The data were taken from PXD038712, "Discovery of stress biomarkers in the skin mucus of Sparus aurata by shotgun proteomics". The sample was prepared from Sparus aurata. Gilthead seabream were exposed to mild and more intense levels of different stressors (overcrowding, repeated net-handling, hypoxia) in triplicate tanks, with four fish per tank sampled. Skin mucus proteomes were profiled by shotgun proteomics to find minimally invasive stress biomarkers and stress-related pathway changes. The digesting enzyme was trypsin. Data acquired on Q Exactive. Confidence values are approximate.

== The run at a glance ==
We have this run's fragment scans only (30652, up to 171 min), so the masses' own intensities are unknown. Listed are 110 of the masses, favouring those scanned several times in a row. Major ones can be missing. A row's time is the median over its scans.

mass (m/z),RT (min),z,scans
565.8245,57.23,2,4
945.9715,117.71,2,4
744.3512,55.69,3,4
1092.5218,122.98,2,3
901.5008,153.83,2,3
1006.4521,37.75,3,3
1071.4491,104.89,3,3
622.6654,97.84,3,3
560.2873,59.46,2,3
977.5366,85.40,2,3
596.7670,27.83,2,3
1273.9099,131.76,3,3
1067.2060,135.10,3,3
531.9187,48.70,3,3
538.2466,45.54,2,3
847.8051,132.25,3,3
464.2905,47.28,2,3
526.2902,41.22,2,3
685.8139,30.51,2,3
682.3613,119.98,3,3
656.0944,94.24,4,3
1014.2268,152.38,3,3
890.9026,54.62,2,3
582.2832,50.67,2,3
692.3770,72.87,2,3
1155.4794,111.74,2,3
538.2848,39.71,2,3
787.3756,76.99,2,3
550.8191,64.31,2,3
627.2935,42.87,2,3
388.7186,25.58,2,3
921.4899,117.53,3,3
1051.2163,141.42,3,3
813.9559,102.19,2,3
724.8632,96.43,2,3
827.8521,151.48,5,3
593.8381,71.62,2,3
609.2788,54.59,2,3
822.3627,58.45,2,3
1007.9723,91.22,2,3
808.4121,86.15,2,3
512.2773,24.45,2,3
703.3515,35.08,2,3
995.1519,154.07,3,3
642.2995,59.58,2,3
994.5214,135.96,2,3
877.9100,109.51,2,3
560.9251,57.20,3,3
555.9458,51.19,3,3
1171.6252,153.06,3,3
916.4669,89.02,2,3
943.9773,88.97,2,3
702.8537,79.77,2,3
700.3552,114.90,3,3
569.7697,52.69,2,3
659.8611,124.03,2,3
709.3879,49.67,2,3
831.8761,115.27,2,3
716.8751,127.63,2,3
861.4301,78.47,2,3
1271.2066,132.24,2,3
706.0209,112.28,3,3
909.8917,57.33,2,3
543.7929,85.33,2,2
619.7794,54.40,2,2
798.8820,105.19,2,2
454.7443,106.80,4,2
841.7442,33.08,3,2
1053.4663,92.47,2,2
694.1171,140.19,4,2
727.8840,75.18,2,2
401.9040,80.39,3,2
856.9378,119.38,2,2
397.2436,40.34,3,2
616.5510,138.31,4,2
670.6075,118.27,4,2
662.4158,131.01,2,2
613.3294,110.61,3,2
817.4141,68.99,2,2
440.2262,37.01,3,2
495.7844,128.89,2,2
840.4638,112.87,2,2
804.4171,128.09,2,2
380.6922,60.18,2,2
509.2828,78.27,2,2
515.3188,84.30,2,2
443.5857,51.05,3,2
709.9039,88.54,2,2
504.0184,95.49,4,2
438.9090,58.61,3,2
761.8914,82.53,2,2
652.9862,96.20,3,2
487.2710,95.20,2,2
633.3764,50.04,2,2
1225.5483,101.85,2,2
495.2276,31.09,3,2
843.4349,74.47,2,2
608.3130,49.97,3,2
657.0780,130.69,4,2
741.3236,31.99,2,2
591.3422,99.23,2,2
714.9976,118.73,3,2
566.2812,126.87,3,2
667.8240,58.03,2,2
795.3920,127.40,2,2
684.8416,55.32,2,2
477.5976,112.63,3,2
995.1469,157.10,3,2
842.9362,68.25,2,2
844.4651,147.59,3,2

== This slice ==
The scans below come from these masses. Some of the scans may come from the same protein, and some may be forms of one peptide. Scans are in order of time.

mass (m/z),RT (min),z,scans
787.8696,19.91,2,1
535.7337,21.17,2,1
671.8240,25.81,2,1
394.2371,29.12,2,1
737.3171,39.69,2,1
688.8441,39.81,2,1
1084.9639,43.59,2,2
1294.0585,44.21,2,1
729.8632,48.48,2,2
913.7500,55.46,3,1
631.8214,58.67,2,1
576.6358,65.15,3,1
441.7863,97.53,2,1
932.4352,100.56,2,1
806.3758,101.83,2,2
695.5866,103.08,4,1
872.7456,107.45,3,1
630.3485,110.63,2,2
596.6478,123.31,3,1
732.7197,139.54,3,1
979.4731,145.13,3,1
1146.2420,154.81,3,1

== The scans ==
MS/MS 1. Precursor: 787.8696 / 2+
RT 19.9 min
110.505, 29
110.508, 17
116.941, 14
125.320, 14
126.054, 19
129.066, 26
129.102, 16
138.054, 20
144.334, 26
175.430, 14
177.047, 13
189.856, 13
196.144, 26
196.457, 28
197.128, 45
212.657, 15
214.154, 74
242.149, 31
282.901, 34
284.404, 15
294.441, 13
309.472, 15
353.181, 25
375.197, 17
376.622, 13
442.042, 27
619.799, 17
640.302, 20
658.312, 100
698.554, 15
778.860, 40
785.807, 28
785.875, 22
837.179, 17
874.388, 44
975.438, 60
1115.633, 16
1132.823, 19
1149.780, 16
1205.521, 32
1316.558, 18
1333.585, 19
Assignments: y1-H2O 129.10, a2 214.15, b2 242.15, b3-NH3 353.18, y3 375.20, y6-H2O 640.30, y6 658.31, prec-H2O^2 778.86, y8 874.39, y9 975.44, y11 1205.52, y12-NH3 1316.56, y12 1333.59
Top hit: QIQTETSEPADNNK (0.90)
From: RNA-binding protein NOB1 (NOB1, A0A671ULZ0)

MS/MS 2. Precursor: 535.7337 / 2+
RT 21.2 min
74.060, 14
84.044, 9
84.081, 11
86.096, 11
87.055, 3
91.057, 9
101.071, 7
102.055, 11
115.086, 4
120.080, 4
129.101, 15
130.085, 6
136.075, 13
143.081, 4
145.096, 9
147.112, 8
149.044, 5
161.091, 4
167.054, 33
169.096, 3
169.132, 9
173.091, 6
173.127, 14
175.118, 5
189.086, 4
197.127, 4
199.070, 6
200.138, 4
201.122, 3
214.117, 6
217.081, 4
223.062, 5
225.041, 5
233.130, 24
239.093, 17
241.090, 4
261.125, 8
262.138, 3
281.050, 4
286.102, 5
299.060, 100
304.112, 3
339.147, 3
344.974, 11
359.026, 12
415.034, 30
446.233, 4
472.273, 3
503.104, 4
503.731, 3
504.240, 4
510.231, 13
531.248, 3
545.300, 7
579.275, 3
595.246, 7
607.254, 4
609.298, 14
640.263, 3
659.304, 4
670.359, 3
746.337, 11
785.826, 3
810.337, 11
Assignments: immonium Q-NH3 84.04, immonium L/I 86.10, immonium Q 101.07, y1 175.12, b2-CH4SO 197.13, a2 233.13, b2 261.13, prec-CH4SO^2 503.73, y5 595.25, y7 810.34
Top hit: M(ox)LSQSDM(ox)AR (0.90)
From: Programmed cell death protein 4 (pdcd4a, A0A671X7B3)

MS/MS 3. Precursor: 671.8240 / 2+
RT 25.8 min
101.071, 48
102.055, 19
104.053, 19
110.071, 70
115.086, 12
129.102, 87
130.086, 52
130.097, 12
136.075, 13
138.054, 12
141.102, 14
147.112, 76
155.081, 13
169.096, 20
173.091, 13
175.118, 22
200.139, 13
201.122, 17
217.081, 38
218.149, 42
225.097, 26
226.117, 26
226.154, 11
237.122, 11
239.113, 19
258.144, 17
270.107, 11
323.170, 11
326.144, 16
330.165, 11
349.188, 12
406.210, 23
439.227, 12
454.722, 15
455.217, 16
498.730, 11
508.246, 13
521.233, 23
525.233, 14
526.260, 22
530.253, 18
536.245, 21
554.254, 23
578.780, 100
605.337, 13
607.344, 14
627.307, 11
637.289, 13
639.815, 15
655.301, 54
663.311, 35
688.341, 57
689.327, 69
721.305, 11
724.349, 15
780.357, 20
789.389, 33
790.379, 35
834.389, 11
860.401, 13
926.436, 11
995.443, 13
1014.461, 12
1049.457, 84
Assignments: immonium M 104.05, immonium H 110.07, y1-H2O 129.10, y1-NH3 130.09, y1 147.11, y2-H2O 200.14, y2-NH3 201.12, b2 217.08, y2 218.15, int SHT 326.14, b3 330.17, y3 349.19, y4 406.21, int LSHT 439.23, y9-H2O^2 454.72, y9-NH3^2 455.22, y10-NH3^2 498.73, a5 526.26, b5-H2O 536.25, b5 554.25, a6 627.31, b6-H2O 637.29, b6 655.30, prec-NH3^2 663.31, y7 688.34, y8 789.39
Top hit: TDLSHTPANGMAK (0.99)
From: E1 ubiquitin-activating enzyme (uba1, A0A671UQN0)

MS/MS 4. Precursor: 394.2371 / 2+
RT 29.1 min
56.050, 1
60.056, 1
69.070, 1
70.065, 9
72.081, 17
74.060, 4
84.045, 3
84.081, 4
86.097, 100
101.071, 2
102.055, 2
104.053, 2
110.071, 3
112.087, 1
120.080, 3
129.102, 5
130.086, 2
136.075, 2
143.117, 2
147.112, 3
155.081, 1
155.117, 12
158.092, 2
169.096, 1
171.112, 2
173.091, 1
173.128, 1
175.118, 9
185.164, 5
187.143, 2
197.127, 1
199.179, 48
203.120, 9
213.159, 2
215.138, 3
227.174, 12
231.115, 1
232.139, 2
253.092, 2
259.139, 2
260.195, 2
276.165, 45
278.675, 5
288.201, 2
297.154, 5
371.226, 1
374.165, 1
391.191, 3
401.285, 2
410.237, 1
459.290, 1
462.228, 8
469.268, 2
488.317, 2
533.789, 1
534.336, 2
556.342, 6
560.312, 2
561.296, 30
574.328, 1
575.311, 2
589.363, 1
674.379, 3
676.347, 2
Assignments: immonium V 72.08, immonium T 74.06, immonium L/I 86.10, immonium R-NH3 112.09, int VA-CO 143.12, y1-NH3 158.09, int VA 171.11, y1 175.12, int IV-CO 185.16, a2 199.18, int IV 213.16, b2 227.17, y2-NH3 259.14, y2 276.17, y3-NH3 374.17, y3 391.19, y4 462.23, y5 561.30, y6 674.38
Top hit: LIVADTR (0.99)
From: E1 ubiquitin-activating enzyme (uba1, A0A671UQN0)

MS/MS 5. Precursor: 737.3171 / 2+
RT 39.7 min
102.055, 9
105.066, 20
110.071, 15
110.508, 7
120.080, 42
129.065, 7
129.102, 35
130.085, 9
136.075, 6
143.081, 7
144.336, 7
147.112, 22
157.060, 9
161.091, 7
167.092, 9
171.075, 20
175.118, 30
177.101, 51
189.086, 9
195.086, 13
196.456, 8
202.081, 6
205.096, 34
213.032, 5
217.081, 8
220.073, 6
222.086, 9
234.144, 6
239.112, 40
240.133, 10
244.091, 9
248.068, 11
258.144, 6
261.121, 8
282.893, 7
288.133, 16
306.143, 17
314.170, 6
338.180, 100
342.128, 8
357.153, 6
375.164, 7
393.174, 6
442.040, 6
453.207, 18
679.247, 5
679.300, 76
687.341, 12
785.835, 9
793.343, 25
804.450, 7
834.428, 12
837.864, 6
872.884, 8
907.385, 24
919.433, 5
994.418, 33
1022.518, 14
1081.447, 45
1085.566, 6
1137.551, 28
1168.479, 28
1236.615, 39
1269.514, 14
Assignments: immonium E 102.06, immonium F 120.08, immonium Y 136.08, int TS-CO 161.09, int TS-H2O 171.08, y1 175.12, a2 177.10, int TS 189.09, int SN 202.08, b2 205.10, b3-H2O 288.13, b3 306.14, y2 338.18, int PED 342.13, b4-H2O 375.16, b4 393.17, y3 453.21, y5 679.30, y6 793.34, y7 907.39, y8 994.42, y9 1081.45, y10 1168.48
Top hit: GFTSSSNNPEDYR (0.99)
From: Signal transducer and activator of transcription (LOC115571114, A0A671V3S9)

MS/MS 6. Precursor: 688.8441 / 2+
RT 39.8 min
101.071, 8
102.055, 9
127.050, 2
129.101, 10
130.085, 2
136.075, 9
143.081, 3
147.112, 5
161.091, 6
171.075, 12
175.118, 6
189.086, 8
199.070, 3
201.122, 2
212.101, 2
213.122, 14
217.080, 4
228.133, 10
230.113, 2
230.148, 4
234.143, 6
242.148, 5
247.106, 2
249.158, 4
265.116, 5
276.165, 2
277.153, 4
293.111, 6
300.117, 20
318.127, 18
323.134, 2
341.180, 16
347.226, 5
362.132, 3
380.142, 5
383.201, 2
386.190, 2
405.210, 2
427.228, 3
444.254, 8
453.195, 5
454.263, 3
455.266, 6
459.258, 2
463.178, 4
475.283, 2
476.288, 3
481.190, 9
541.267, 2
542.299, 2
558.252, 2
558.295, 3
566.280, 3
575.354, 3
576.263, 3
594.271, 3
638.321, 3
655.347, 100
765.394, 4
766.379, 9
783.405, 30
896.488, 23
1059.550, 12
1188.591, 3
Assignments: immonium Q 101.07, immonium E 102.06, immonium Y 136.08, a2 161.09, b2-H2O 171.08, y1 175.12, b2 189.09, int SE-H2O 199.07, int PN 212.10, int SE 217.08, int LQ 242.15, int YL-CO 249.16, int EY-CO 265.12, y2 276.17, int YL 277.15, int EY 293.11, b3-H2O 300.12, b3 318.13, int SEY-H2O 362.13, int SEY 380.14, y7-H2O^2 383.20, int YLQ 405.21, y4-NH3 427.23, y4 444.25, a4 453.20, b4-H2O 463.18, b4 481.19, y5-NH3 541.27, y5 558.30, a5 566.28, b5-H2O 576.26, b5 594.27, y11^2 638.32, y6 655.35, y7-H2O 765.39, y7-NH3 766.38, y7 783.41, y8 896.49, y9 1059.55, y10 1188.59
Top hit: TSEYLQPNPATR (0.99)
From: Endophilin-A (SH3GL1, A0A671WZX0)

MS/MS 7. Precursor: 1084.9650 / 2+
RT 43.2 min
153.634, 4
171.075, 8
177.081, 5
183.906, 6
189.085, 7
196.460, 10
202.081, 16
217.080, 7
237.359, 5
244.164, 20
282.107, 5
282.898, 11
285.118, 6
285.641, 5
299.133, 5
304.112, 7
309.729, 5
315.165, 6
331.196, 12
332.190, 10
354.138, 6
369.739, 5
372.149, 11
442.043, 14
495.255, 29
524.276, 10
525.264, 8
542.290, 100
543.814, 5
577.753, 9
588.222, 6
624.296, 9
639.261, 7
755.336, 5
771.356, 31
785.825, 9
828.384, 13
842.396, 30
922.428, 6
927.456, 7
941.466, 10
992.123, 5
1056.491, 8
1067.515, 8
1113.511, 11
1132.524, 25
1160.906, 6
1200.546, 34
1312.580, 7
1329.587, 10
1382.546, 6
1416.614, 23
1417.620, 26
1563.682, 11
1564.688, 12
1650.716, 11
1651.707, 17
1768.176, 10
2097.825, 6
Assignments: int ST-H2O 171.08, int ST 189.09, b2 202.08, int SE 217.08, y2 244.16, b3-H2O 285.12, int PNS 299.13, int SES 304.11, y3 331.20, b4-H2O 372.15, y5-H2O 524.28, y5-NH3 525.26, y5 542.29, b6-H2O 588.22, y8 771.36, y9 842.40, y10 941.47, y11 1056.49, y12 1113.51, y13 1200.55, y14 1329.59, y15 1416.61, y15 iso1 1417.62, y16 1563.68, y16 iso1 1564.69, y17 1650.72, y17 iso1 1651.71
Top hit: NSTSESFSESGDVAGGDPNSPK (0.99)
From: Programmed cell death protein 4 (pdcd4a, A0A671X7B3)

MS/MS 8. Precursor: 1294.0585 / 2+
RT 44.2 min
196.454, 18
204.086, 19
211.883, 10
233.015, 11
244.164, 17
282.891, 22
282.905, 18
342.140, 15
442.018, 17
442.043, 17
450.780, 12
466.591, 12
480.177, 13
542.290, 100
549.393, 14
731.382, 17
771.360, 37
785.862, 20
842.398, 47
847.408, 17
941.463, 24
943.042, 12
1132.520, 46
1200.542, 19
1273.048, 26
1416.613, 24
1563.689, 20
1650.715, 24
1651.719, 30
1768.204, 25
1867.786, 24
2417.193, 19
Compared with scan 7, this peptide measures about 418.19 Da heavier. Recurring here: that scan's y5, y8, y9, y10, y13, y15, y16 and y17.
Assignments: y2 244.16, y5 542.29, y8 771.36, y9 842.40, y10 941.46, y13 1200.54, y15 1416.61, y16 1563.69, y17 1650.72, y17 iso1 1651.72
Top hit: SSSRN(deam)STSESFSESGDVAGGDPNSPK (0.50); SSSRNSTSESFSESGDVAGGDPNSPK isolated at M+1 (0.40)
The extra dalton could be deamidation or an isotope peak.
From: Programmed cell death protein 4 (pdcd4a, A0A671X7B3)

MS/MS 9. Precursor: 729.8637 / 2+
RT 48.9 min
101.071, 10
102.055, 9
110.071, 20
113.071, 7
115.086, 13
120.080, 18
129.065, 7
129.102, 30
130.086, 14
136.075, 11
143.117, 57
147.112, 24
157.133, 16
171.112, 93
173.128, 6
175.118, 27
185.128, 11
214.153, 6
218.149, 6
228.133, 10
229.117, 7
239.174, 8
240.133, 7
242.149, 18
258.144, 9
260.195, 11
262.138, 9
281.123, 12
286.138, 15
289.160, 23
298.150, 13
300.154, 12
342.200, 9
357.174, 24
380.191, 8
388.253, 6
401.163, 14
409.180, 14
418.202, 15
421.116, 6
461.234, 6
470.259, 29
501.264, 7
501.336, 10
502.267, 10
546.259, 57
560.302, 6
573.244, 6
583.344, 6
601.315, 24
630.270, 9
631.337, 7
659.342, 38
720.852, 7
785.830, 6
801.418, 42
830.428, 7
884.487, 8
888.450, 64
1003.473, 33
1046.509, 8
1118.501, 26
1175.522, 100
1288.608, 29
Assignments: immonium Q 101.07, immonium E 102.06, a2 143.12, int AL-CO 157.13, b2 171.11, y1 175.12, int AL 185.13, int IQ-CO 214.15, int IQ 242.15, int LGD 286.14, y2 289.16, int ALGD 357.17, int LGDD 401.16, y3 418.20, y4 546.26, y5 659.34, prec-H2O^2 720.85, y7 801.42, y8 888.45, y9 1003.47, y10 1118.50, y11 1175.52, y12 1288.61
Top hit: VALGDDSAAIQENR (0.99)
From: Aspartate aminotransferase (GOT1, A0A671WT87)

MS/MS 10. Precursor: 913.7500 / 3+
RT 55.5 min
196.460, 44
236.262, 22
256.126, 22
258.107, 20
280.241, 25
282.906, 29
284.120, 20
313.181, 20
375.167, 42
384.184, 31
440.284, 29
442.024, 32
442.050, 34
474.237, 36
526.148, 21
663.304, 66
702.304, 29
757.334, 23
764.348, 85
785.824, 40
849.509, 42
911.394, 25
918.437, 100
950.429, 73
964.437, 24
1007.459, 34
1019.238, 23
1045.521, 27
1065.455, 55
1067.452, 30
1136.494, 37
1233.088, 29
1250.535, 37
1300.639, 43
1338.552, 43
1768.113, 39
Assignments: int PAS 256.13, int PASQ 384.18, y6 663.30, y7 764.35, y17^2 911.39, b9 918.44, y8 950.43, y9 1065.46, y10 1136.49, y11 1250.54
Top hit: SPHSNPQGIPASQTSNADWTGSSQER (0.90)
From: RING-type E3 ubiquitin transferase (si:busm1-163l24.3, A0A671W2G1)

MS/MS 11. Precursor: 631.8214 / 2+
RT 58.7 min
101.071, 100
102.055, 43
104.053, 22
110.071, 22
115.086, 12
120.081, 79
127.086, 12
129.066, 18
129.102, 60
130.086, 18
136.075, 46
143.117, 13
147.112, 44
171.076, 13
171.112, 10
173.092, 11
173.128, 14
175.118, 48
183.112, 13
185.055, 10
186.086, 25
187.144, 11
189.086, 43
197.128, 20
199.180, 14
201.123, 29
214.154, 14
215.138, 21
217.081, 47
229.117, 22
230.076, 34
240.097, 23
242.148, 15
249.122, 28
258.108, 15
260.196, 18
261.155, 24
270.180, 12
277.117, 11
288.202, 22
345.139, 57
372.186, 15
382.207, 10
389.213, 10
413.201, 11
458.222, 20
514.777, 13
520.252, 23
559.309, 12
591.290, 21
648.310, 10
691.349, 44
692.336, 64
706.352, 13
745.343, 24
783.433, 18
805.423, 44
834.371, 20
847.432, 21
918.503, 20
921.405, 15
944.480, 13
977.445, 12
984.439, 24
Assignments: immonium Q 101.07, immonium E 102.06, immonium M 104.05, y1-H2O 129.10, y1-NH3 130.09, y1 147.11, a2 189.09, b2 217.08, y2 261.16, b3 345.14, y3-NH3 372.19, y3 389.21, b4 458.22, y9-H2O^2 514.78, y4 520.25, y5 591.29, y6 692.34, y7 805.42, y8 918.50
Top hit: SEQLLTAMQNK (0.99)
From: Unconventional myosin-VI (MYO6, A0A671USU8)

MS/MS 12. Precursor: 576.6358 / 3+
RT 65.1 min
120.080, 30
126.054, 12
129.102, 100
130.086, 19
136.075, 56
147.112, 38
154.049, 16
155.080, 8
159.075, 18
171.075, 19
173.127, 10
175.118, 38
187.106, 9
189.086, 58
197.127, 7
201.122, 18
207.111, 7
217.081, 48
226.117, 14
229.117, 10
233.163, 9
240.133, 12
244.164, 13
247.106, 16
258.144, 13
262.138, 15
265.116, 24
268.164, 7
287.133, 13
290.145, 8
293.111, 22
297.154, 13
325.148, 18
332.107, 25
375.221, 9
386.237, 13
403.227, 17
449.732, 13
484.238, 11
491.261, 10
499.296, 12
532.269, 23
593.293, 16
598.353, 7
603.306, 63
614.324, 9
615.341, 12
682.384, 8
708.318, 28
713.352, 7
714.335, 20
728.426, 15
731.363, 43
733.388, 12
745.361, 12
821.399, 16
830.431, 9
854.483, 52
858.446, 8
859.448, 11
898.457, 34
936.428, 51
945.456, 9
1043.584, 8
Assignments: b2 159.08, y1 175.12, int PGL 268.16, b3 287.13, y2 290.15, y3 403.23, b9^2 449.73, int PGLTD 484.24, y4 532.27, y5 603.31, b7 682.38, y6-H2O 713.35, y6-NH3 714.34, y6 731.36, y7 830.43, b9 898.46, y8 945.46
Top hit: TGQKPGLTDVQAELDR (0.99)
From: Dynein light intermediate chain (DYNC1LI2, A0A671TNY4)

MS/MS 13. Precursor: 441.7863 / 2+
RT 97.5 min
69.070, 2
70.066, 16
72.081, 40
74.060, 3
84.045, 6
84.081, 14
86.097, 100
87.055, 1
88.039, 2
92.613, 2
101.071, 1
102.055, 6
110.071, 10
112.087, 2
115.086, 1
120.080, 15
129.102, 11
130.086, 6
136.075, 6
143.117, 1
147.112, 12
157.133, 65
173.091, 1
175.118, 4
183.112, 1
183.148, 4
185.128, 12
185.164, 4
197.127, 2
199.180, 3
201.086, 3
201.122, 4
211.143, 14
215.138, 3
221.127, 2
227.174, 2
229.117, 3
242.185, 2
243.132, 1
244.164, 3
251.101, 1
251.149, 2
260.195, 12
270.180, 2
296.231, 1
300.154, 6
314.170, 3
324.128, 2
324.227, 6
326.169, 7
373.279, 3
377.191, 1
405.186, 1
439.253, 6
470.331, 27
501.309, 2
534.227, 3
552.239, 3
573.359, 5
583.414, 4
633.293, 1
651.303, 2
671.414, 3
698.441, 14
Assignments: immonium P 70.07, immonium K-NH3 84.08, immonium L/I 86.10, immonium D 88.04, y1-H2O 129.10, y1-NH3 130.09, y1 147.11, a2 157.13, int IP-CO 183.15, b2 185.13, int LI-CO 199.18, int ID-CO 201.12, int IP 211.14, int LI 227.17, int ID 229.12, y2-H2O 242.19, y2 260.20, b3 300.15, int IPL 324.23, int DIP 326.17, y3 373.28, int IDIP 439.25, y4 470.33, y5 583.41, y6 698.44
Top hit: AIDIPLIK (0.99)
From: Pre-mRNA-processing-splicing factor 8 (PRPF8, A0A671XKY5)

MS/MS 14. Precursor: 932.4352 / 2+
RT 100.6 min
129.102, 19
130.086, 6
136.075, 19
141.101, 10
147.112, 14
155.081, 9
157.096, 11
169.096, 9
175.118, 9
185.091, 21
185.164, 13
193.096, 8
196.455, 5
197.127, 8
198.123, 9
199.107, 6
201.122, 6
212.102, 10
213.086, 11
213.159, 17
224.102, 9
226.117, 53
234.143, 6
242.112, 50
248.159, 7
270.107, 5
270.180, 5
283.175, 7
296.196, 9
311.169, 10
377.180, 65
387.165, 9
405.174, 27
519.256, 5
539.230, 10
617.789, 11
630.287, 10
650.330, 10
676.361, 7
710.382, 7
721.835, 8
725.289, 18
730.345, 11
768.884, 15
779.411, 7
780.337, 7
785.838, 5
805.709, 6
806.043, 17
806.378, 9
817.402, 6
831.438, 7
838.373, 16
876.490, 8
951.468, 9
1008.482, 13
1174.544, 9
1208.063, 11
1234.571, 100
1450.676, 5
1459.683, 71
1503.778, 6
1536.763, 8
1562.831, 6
Assignments: y1-H2O 129.10, y1-NH3 130.09, immonium Y 136.08, y1 147.11, int PG 155.08, a2 157.10, b2 185.09, int PQ-CO 198.12, b3-H2O 224.10, int PQ 226.12, b3 242.11, y2 248.16, a4 377.18, b4-H2O 387.17, b4 405.17, y4 539.23, y11^2 617.79, b6 630.29, y13-NH3^2 721.84, y6 725.29, y13^2 730.35, y7 838.37, y8 951.47, y9 1008.48, y11 1234.57, y13 1459.68
Top hit: SPGYPQPEGLLGEC(cam)MTK (0.99)
From: Endophilin-A (SH3GL1, A0A671WZX0)

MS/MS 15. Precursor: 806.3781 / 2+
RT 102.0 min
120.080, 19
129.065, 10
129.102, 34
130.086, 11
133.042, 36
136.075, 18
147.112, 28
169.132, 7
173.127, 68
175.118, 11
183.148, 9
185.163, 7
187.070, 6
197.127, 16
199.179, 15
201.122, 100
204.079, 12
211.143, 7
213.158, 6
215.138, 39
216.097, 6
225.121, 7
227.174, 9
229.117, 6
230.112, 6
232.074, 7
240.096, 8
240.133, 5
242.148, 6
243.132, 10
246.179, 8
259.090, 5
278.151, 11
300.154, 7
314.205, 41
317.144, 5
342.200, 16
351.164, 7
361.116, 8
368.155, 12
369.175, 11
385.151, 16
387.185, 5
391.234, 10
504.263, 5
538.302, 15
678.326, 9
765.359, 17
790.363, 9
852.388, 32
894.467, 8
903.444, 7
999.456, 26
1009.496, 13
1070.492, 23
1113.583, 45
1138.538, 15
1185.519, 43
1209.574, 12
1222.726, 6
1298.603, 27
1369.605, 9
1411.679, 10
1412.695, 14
Assignments: immonium F 120.08, y1-H2O 129.10, y1-NH3 130.09, immonium C(cam) 133.04, y1 147.11, a2 215.14, b2-H2O 225.12, b2 243.13, y2 278.15, int C(cam)AE 361.12, b3-H2O 385.15, y3 391.23, y4 538.30, y7 894.47, y8 1009.50, y9 1138.54, y10 1209.57, y11 1369.61
Top hit: EIC(cam)AEDEQVFLMK (0.90)
From: Dynein light intermediate chain (DYNC1LI2, A0A671TNY4)

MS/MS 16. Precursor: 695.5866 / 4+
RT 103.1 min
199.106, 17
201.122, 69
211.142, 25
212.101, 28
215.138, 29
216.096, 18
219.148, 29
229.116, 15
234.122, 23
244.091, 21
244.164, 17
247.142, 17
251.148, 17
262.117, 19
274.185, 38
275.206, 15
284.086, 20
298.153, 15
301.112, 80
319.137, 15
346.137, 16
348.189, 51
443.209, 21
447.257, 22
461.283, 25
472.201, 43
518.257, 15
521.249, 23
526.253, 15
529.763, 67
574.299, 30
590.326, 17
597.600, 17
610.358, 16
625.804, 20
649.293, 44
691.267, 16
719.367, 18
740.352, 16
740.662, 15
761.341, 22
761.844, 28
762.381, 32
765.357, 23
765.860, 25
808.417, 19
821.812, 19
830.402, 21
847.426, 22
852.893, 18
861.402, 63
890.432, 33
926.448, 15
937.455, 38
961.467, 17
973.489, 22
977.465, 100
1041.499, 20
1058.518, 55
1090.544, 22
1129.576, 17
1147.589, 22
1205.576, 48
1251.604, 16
Assignments: b2 201.12, y2 275.21, b3 348.19, b4 447.26, y3 461.28, int PTGTD 472.20, y8-NH3^2 521.25, y8^2 529.76, y4 590.33, b11^2 625.80, y5 719.37, y19^3 740.66, y13^2 765.36, y13^2 iso1 765.86, y6-NH3 830.40, y6 847.43, b16-NH3^2 852.89, b16^2 861.40, y7 961.47, y8-NH3 1041.50, y8 1058.52
Top hit: SIFVLHAC(cam)AHNPTGTDPNQEEWKK (0.99)
From: Aspartate aminotransferase (GOT1, A0A671WT87)

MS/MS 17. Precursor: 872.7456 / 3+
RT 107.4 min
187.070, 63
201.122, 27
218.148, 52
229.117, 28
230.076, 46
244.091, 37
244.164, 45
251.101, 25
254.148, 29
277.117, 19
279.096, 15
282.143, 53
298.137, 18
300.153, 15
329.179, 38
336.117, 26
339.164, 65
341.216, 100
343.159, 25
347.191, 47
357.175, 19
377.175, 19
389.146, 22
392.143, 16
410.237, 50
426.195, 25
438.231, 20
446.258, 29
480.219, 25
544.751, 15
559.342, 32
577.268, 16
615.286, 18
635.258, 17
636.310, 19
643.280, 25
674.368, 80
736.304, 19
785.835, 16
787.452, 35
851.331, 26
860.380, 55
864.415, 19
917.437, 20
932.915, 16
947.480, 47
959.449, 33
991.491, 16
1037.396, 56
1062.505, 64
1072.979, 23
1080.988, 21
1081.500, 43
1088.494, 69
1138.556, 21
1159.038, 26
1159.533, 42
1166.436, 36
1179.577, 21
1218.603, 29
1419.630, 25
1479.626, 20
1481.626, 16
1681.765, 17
Assignments: b2 187.07, y2-NH3 201.12, y2 218.15, int EV 229.12, int DN 230.08, int NE 244.09, b3-H2O 282.14, b3 300.15, y3-H2O 329.18, b4-H2O 339.16, int VNE 343.16, y3 347.19, b4 357.18, int DC(cam)I 389.15, b5-H2O 438.23, y4 446.26, int NEVH 480.22, y5 559.34, y6 674.37, y7 787.45, b9-H2O 917.44, y8 947.48, y16^2 959.45, y9 1062.51, y18^2 1080.99, y20^2 1159.04, y20^2 iso1 1159.53, b11-H2O 1179.58, y12 1419.63, y14 1681.77
Top hit: EGLGVNEVHYVDNQDC(cam)IDLVEAK (0.99)
From: Unconventional myosin-VI (MYO6, A0A671USU8)

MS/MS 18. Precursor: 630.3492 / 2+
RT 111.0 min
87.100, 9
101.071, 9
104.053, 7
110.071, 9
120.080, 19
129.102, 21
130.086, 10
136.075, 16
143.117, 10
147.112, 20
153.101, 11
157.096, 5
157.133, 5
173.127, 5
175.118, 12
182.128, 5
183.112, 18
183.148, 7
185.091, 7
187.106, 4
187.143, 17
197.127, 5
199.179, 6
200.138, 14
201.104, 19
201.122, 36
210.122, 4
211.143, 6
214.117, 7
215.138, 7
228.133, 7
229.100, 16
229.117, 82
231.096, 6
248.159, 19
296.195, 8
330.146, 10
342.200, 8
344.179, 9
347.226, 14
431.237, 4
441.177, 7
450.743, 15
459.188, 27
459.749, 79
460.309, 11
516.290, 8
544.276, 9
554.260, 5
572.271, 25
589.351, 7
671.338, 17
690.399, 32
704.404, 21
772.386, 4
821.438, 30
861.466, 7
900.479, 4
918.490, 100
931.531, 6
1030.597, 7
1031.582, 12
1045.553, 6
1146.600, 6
Assignments: immonium M 104.05, y1-H2O 129.10, y1-NH3 130.09, y1 147.11, int LP-CO 183.15, int PM-CO 201.10, a2 201.12, int LP 211.14, int PM 229.10, b2 229.12, int TE 231.10, y2 248.16, int PMT 330.15, b3 342.20, int TEI 344.18, y3 347.23, y8-H2O^2 450.74, int PMTE 459.19, y8^2 459.75, y4 460.31, y9^2 516.29, int PMTEI 572.27, y5 589.35, b6 671.34, y6 690.40, y7 821.44, y8-H2O 900.48, y8 918.49, y9 1031.58, y10 1146.60
Top hit: LDLPMTEIVTK (0.99)
From: E1 ubiquitin-activating enzyme (uba1, A0A671UQN0)

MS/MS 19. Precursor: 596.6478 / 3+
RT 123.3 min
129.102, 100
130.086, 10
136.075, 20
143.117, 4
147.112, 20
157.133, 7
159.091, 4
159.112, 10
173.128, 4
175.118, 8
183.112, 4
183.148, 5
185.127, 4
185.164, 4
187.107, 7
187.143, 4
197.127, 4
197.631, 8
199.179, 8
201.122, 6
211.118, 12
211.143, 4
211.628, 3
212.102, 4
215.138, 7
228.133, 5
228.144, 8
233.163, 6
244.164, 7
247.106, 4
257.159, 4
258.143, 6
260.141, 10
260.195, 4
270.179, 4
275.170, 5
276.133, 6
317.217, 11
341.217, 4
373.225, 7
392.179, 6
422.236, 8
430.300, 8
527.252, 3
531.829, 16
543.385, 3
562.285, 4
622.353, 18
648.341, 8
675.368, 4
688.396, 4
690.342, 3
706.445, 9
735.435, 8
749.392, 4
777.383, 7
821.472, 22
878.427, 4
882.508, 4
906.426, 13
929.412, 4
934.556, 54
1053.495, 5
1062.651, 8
Assignments: y1-H2O 129.10, y1-NH3 130.09, y1 147.11, b2-NH3 211.12, b4^2 211.63, b2 228.14, y2-H2O 257.16, y2-NH3 258.14, y2 275.17, y3 422.24, b9^2 527.25, y9-NH3^2 562.29, y5 622.35, b6 648.34, y6 735.44, a7 749.39, b7 777.38, a8 878.43, y7 882.51, b8 906.43, b9 1053.50
Top hit: ARPPPEEEFISIFQK (0.99)
From: Epidermal growth factor receptor kinase substrate 8-like protein 1 (LOC115571062, A0A671W3Y2)
Likely co-fragmented peptide: MKLDYILGLK (2+), giving b2 260.14, y2 260.20, y3 317.22, b3 373.23, y4 430.30, y5 543.39, y6 706.45, y7 821.47, y8 934.56, y9 1062.65

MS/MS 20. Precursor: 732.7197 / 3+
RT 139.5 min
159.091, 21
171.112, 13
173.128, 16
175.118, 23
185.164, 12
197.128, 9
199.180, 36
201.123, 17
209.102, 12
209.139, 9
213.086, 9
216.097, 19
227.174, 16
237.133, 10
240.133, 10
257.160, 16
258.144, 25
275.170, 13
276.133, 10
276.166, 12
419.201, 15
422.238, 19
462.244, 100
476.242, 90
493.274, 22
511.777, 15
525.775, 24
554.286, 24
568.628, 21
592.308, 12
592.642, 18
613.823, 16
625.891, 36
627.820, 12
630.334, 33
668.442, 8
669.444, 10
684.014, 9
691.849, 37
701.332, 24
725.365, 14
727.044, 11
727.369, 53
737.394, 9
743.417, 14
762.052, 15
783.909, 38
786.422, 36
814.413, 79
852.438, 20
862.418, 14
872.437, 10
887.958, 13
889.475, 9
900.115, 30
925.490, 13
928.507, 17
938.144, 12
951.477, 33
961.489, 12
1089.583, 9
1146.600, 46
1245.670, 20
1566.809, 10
Assignments: int HA 209.10, int HV-CO 209.14, int HV 237.13, y2-H2O 257.16, y2-NH3 258.14, y2 275.17, int FQ 276.13, b3 419.20, y3 422.24, b8^2 476.24, y4 493.27, b9^2 525.78, b10^2 554.29, b11^2 627.82, y5 630.33, b12^2 691.85, b6 701.33, prec-NH3^3 727.04, b13^2 727.37, y6 743.42, b14^2 783.91, a7 786.42, b7 814.41, b15^2 852.44, b16^2 887.96, y16^2 889.48, y8-NH3 925.49, b8 951.48, b17^2 961.49, y9 1089.58, y10 1146.60, y11 1245.67, b14 1566.81
Top hit: FDRPGQLHVGFQAIHAFQK (0.99)
From: E1 ubiquitin-activating enzyme (uba1, A0A671UQN0)

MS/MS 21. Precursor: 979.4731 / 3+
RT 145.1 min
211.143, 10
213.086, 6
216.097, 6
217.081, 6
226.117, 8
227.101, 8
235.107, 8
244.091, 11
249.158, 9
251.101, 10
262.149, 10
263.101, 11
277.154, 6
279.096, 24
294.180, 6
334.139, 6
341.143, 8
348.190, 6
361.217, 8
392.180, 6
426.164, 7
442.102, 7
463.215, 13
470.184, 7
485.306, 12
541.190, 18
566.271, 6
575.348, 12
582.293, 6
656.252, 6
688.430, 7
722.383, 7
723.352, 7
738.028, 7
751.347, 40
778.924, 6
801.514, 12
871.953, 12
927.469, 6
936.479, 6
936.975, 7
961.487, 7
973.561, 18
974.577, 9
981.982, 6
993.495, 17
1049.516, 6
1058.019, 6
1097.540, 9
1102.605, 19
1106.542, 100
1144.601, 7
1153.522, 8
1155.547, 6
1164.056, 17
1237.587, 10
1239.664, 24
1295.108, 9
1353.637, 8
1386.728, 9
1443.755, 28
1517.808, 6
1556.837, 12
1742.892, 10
Assignments: int DP 213.09, int EN-CO 216.10, int PE 227.10, int DF-CO 235.11, int EN 244.09, int LY-CO 249.16, int YD-CO 251.10, y2 262.15, int DF 263.10, int LY 277.15, int YD 279.10, int PEN 341.14, b3 348.19, y3 361.22, int LYD 392.18, int YDF 426.16, b4 463.22, int PENE 470.18, int YDFD 541.19, y5 575.35, int PENEGE 656.25, y6 688.43, y13^2 722.38, y14^2 778.92, y7 801.51, y16^2 871.95, y17-H2O^2 927.47, y17^2 936.48, y17^2 iso1 936.98, y9 973.56, y18^2 993.50, y19-NH3^2 1049.52, y19^2 1058.02, y20-H2O^2 1097.54, y10 1102.61, y20^2 1106.54, y21-NH3^2 1155.55, y21^2 1164.06, y22^2 1237.59, y11 1239.66, y23^2 1295.11, y12 1386.73, y13 1443.76, y14 1556.84, y16 1742.89
Top hit: ALYDFDPENEGELGFHEGDIITLVSR (0.99)
From: Endophilin-A (SH3GL1, A0A671WZX0)

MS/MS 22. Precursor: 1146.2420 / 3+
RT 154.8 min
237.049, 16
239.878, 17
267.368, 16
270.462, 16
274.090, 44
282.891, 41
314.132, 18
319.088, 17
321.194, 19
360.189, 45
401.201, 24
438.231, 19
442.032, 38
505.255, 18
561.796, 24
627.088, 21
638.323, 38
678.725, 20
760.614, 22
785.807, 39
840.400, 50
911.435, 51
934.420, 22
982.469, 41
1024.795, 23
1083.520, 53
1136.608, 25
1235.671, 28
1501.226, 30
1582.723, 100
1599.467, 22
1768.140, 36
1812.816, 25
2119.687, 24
Assignments: int PES 314.13, y5 638.32, y7 840.40, y8 911.44, y9 982.47, y10 1083.52, b10 1136.61, b11 1235.67, y14 1582.72, y16 1812.82
Top hit: IIPALANWEQVLYLTEPESWTAAAMYQATR (0.90)
From: Bystin-like (BYSL, A0A671TME9)

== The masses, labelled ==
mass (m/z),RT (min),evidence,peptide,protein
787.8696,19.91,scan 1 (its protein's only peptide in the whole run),QIQTETSEPADNNK,NOB1 (rests on one peptide)
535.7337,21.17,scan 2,M(ox)LSQSDM(ox)AR,pdcd4a
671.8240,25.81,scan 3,TDLSHTPANGMAK,uba1
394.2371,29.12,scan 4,LIVADTR,uba1
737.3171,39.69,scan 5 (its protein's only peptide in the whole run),GFTSSSNNPEDYR,Signal transducer and activator of transcription (A0A671V3S9) (rests on one peptide)
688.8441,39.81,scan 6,TSEYLQPNPATR,SH3GL1
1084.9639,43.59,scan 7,NSTSESFSESGDVAGGDPNSPK,pdcd4a
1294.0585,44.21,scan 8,SSSRN(deam)STSESFSESGDVAGGDPNSPK (uncertain),pdcd4a
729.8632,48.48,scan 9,VALGDDSAAIQENR,GOT1
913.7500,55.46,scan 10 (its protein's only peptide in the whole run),SPHSNPQGIPASQTSNADWTGSSQER,si:busm1-163l24.3 (rests on one peptide)
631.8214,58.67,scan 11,SEQLLTAMQNK,MYO6
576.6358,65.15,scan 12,TGQKPGLTDVQAELDR,DYNC1LI2
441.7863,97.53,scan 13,AIDIPLIK,PRPF8
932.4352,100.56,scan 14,SPGYPQPEGLLGEC(cam)MTK,SH3GL1
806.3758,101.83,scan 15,EIC(cam)AEDEQVFLMK,DYNC1LI2
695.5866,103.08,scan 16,SIFVLHAC(cam)AHNPTGTDPNQEEWKK,GOT1
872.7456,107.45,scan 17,EGLGVNEVHYVDNQDC(cam)IDLVEAK,MYO6
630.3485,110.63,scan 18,LDLPMTEIVTK,uba1
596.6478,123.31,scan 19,ARPPPEEEFISIFQK,Epidermal growth factor receptor kinase substrate 8-like protein 1 (A0A671W3Y2)
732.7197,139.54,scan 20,FDRPGQLHVGFQAIHAFQK,uba1
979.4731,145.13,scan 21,ALYDFDPENEGELGFHEGDIITLVSR,SH3GL1
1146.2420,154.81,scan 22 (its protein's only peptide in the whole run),IIPALANWEQVLYLTEPESWTAAAMYQATR,BYSL (rests on one peptide)

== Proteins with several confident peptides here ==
- Scans 2, 7 and 8: 3 peptides of Programmed cell death protein 4 (pdcd4a, A0A671X7B3). These scans cover residues 70-95 and 232-240 of its 468 residues.
- Scans 3, 4, 18 and 20: 4 peptides of E1 ubiquitin-activating enzyme (uba1, A0A671UQN0). These scans cover residues 64-76, 219-225, 356-374 and 1043-1053 of its 1090 residues.
- Scans 6, 14 and 21: 3 peptides of Endophilin-A (SH3GL1, A0A671WZX0). These scans cover residues 54-65, 83-99 and 307-332 of its 361 residues.
- Scans 9 and 16: 2 peptides of Aspartate aminotransferase (GOT1, A0A671WT87). These scans cover residues 88-101 and 186-209 of its 414 residues.
- Scans 11 and 17: 2 peptides of Unconventional myosin-VI (MYO6, A0A671USU8). These scans cover residues 499-521 and 905-915 of its 1268 residues.
- Scans 12 and 15: 2 peptides of Dynein light intermediate chain (DYNC1LI2, A0A671TNY4). These scans cover residues 344-356 and 455-470 of its 492 residues.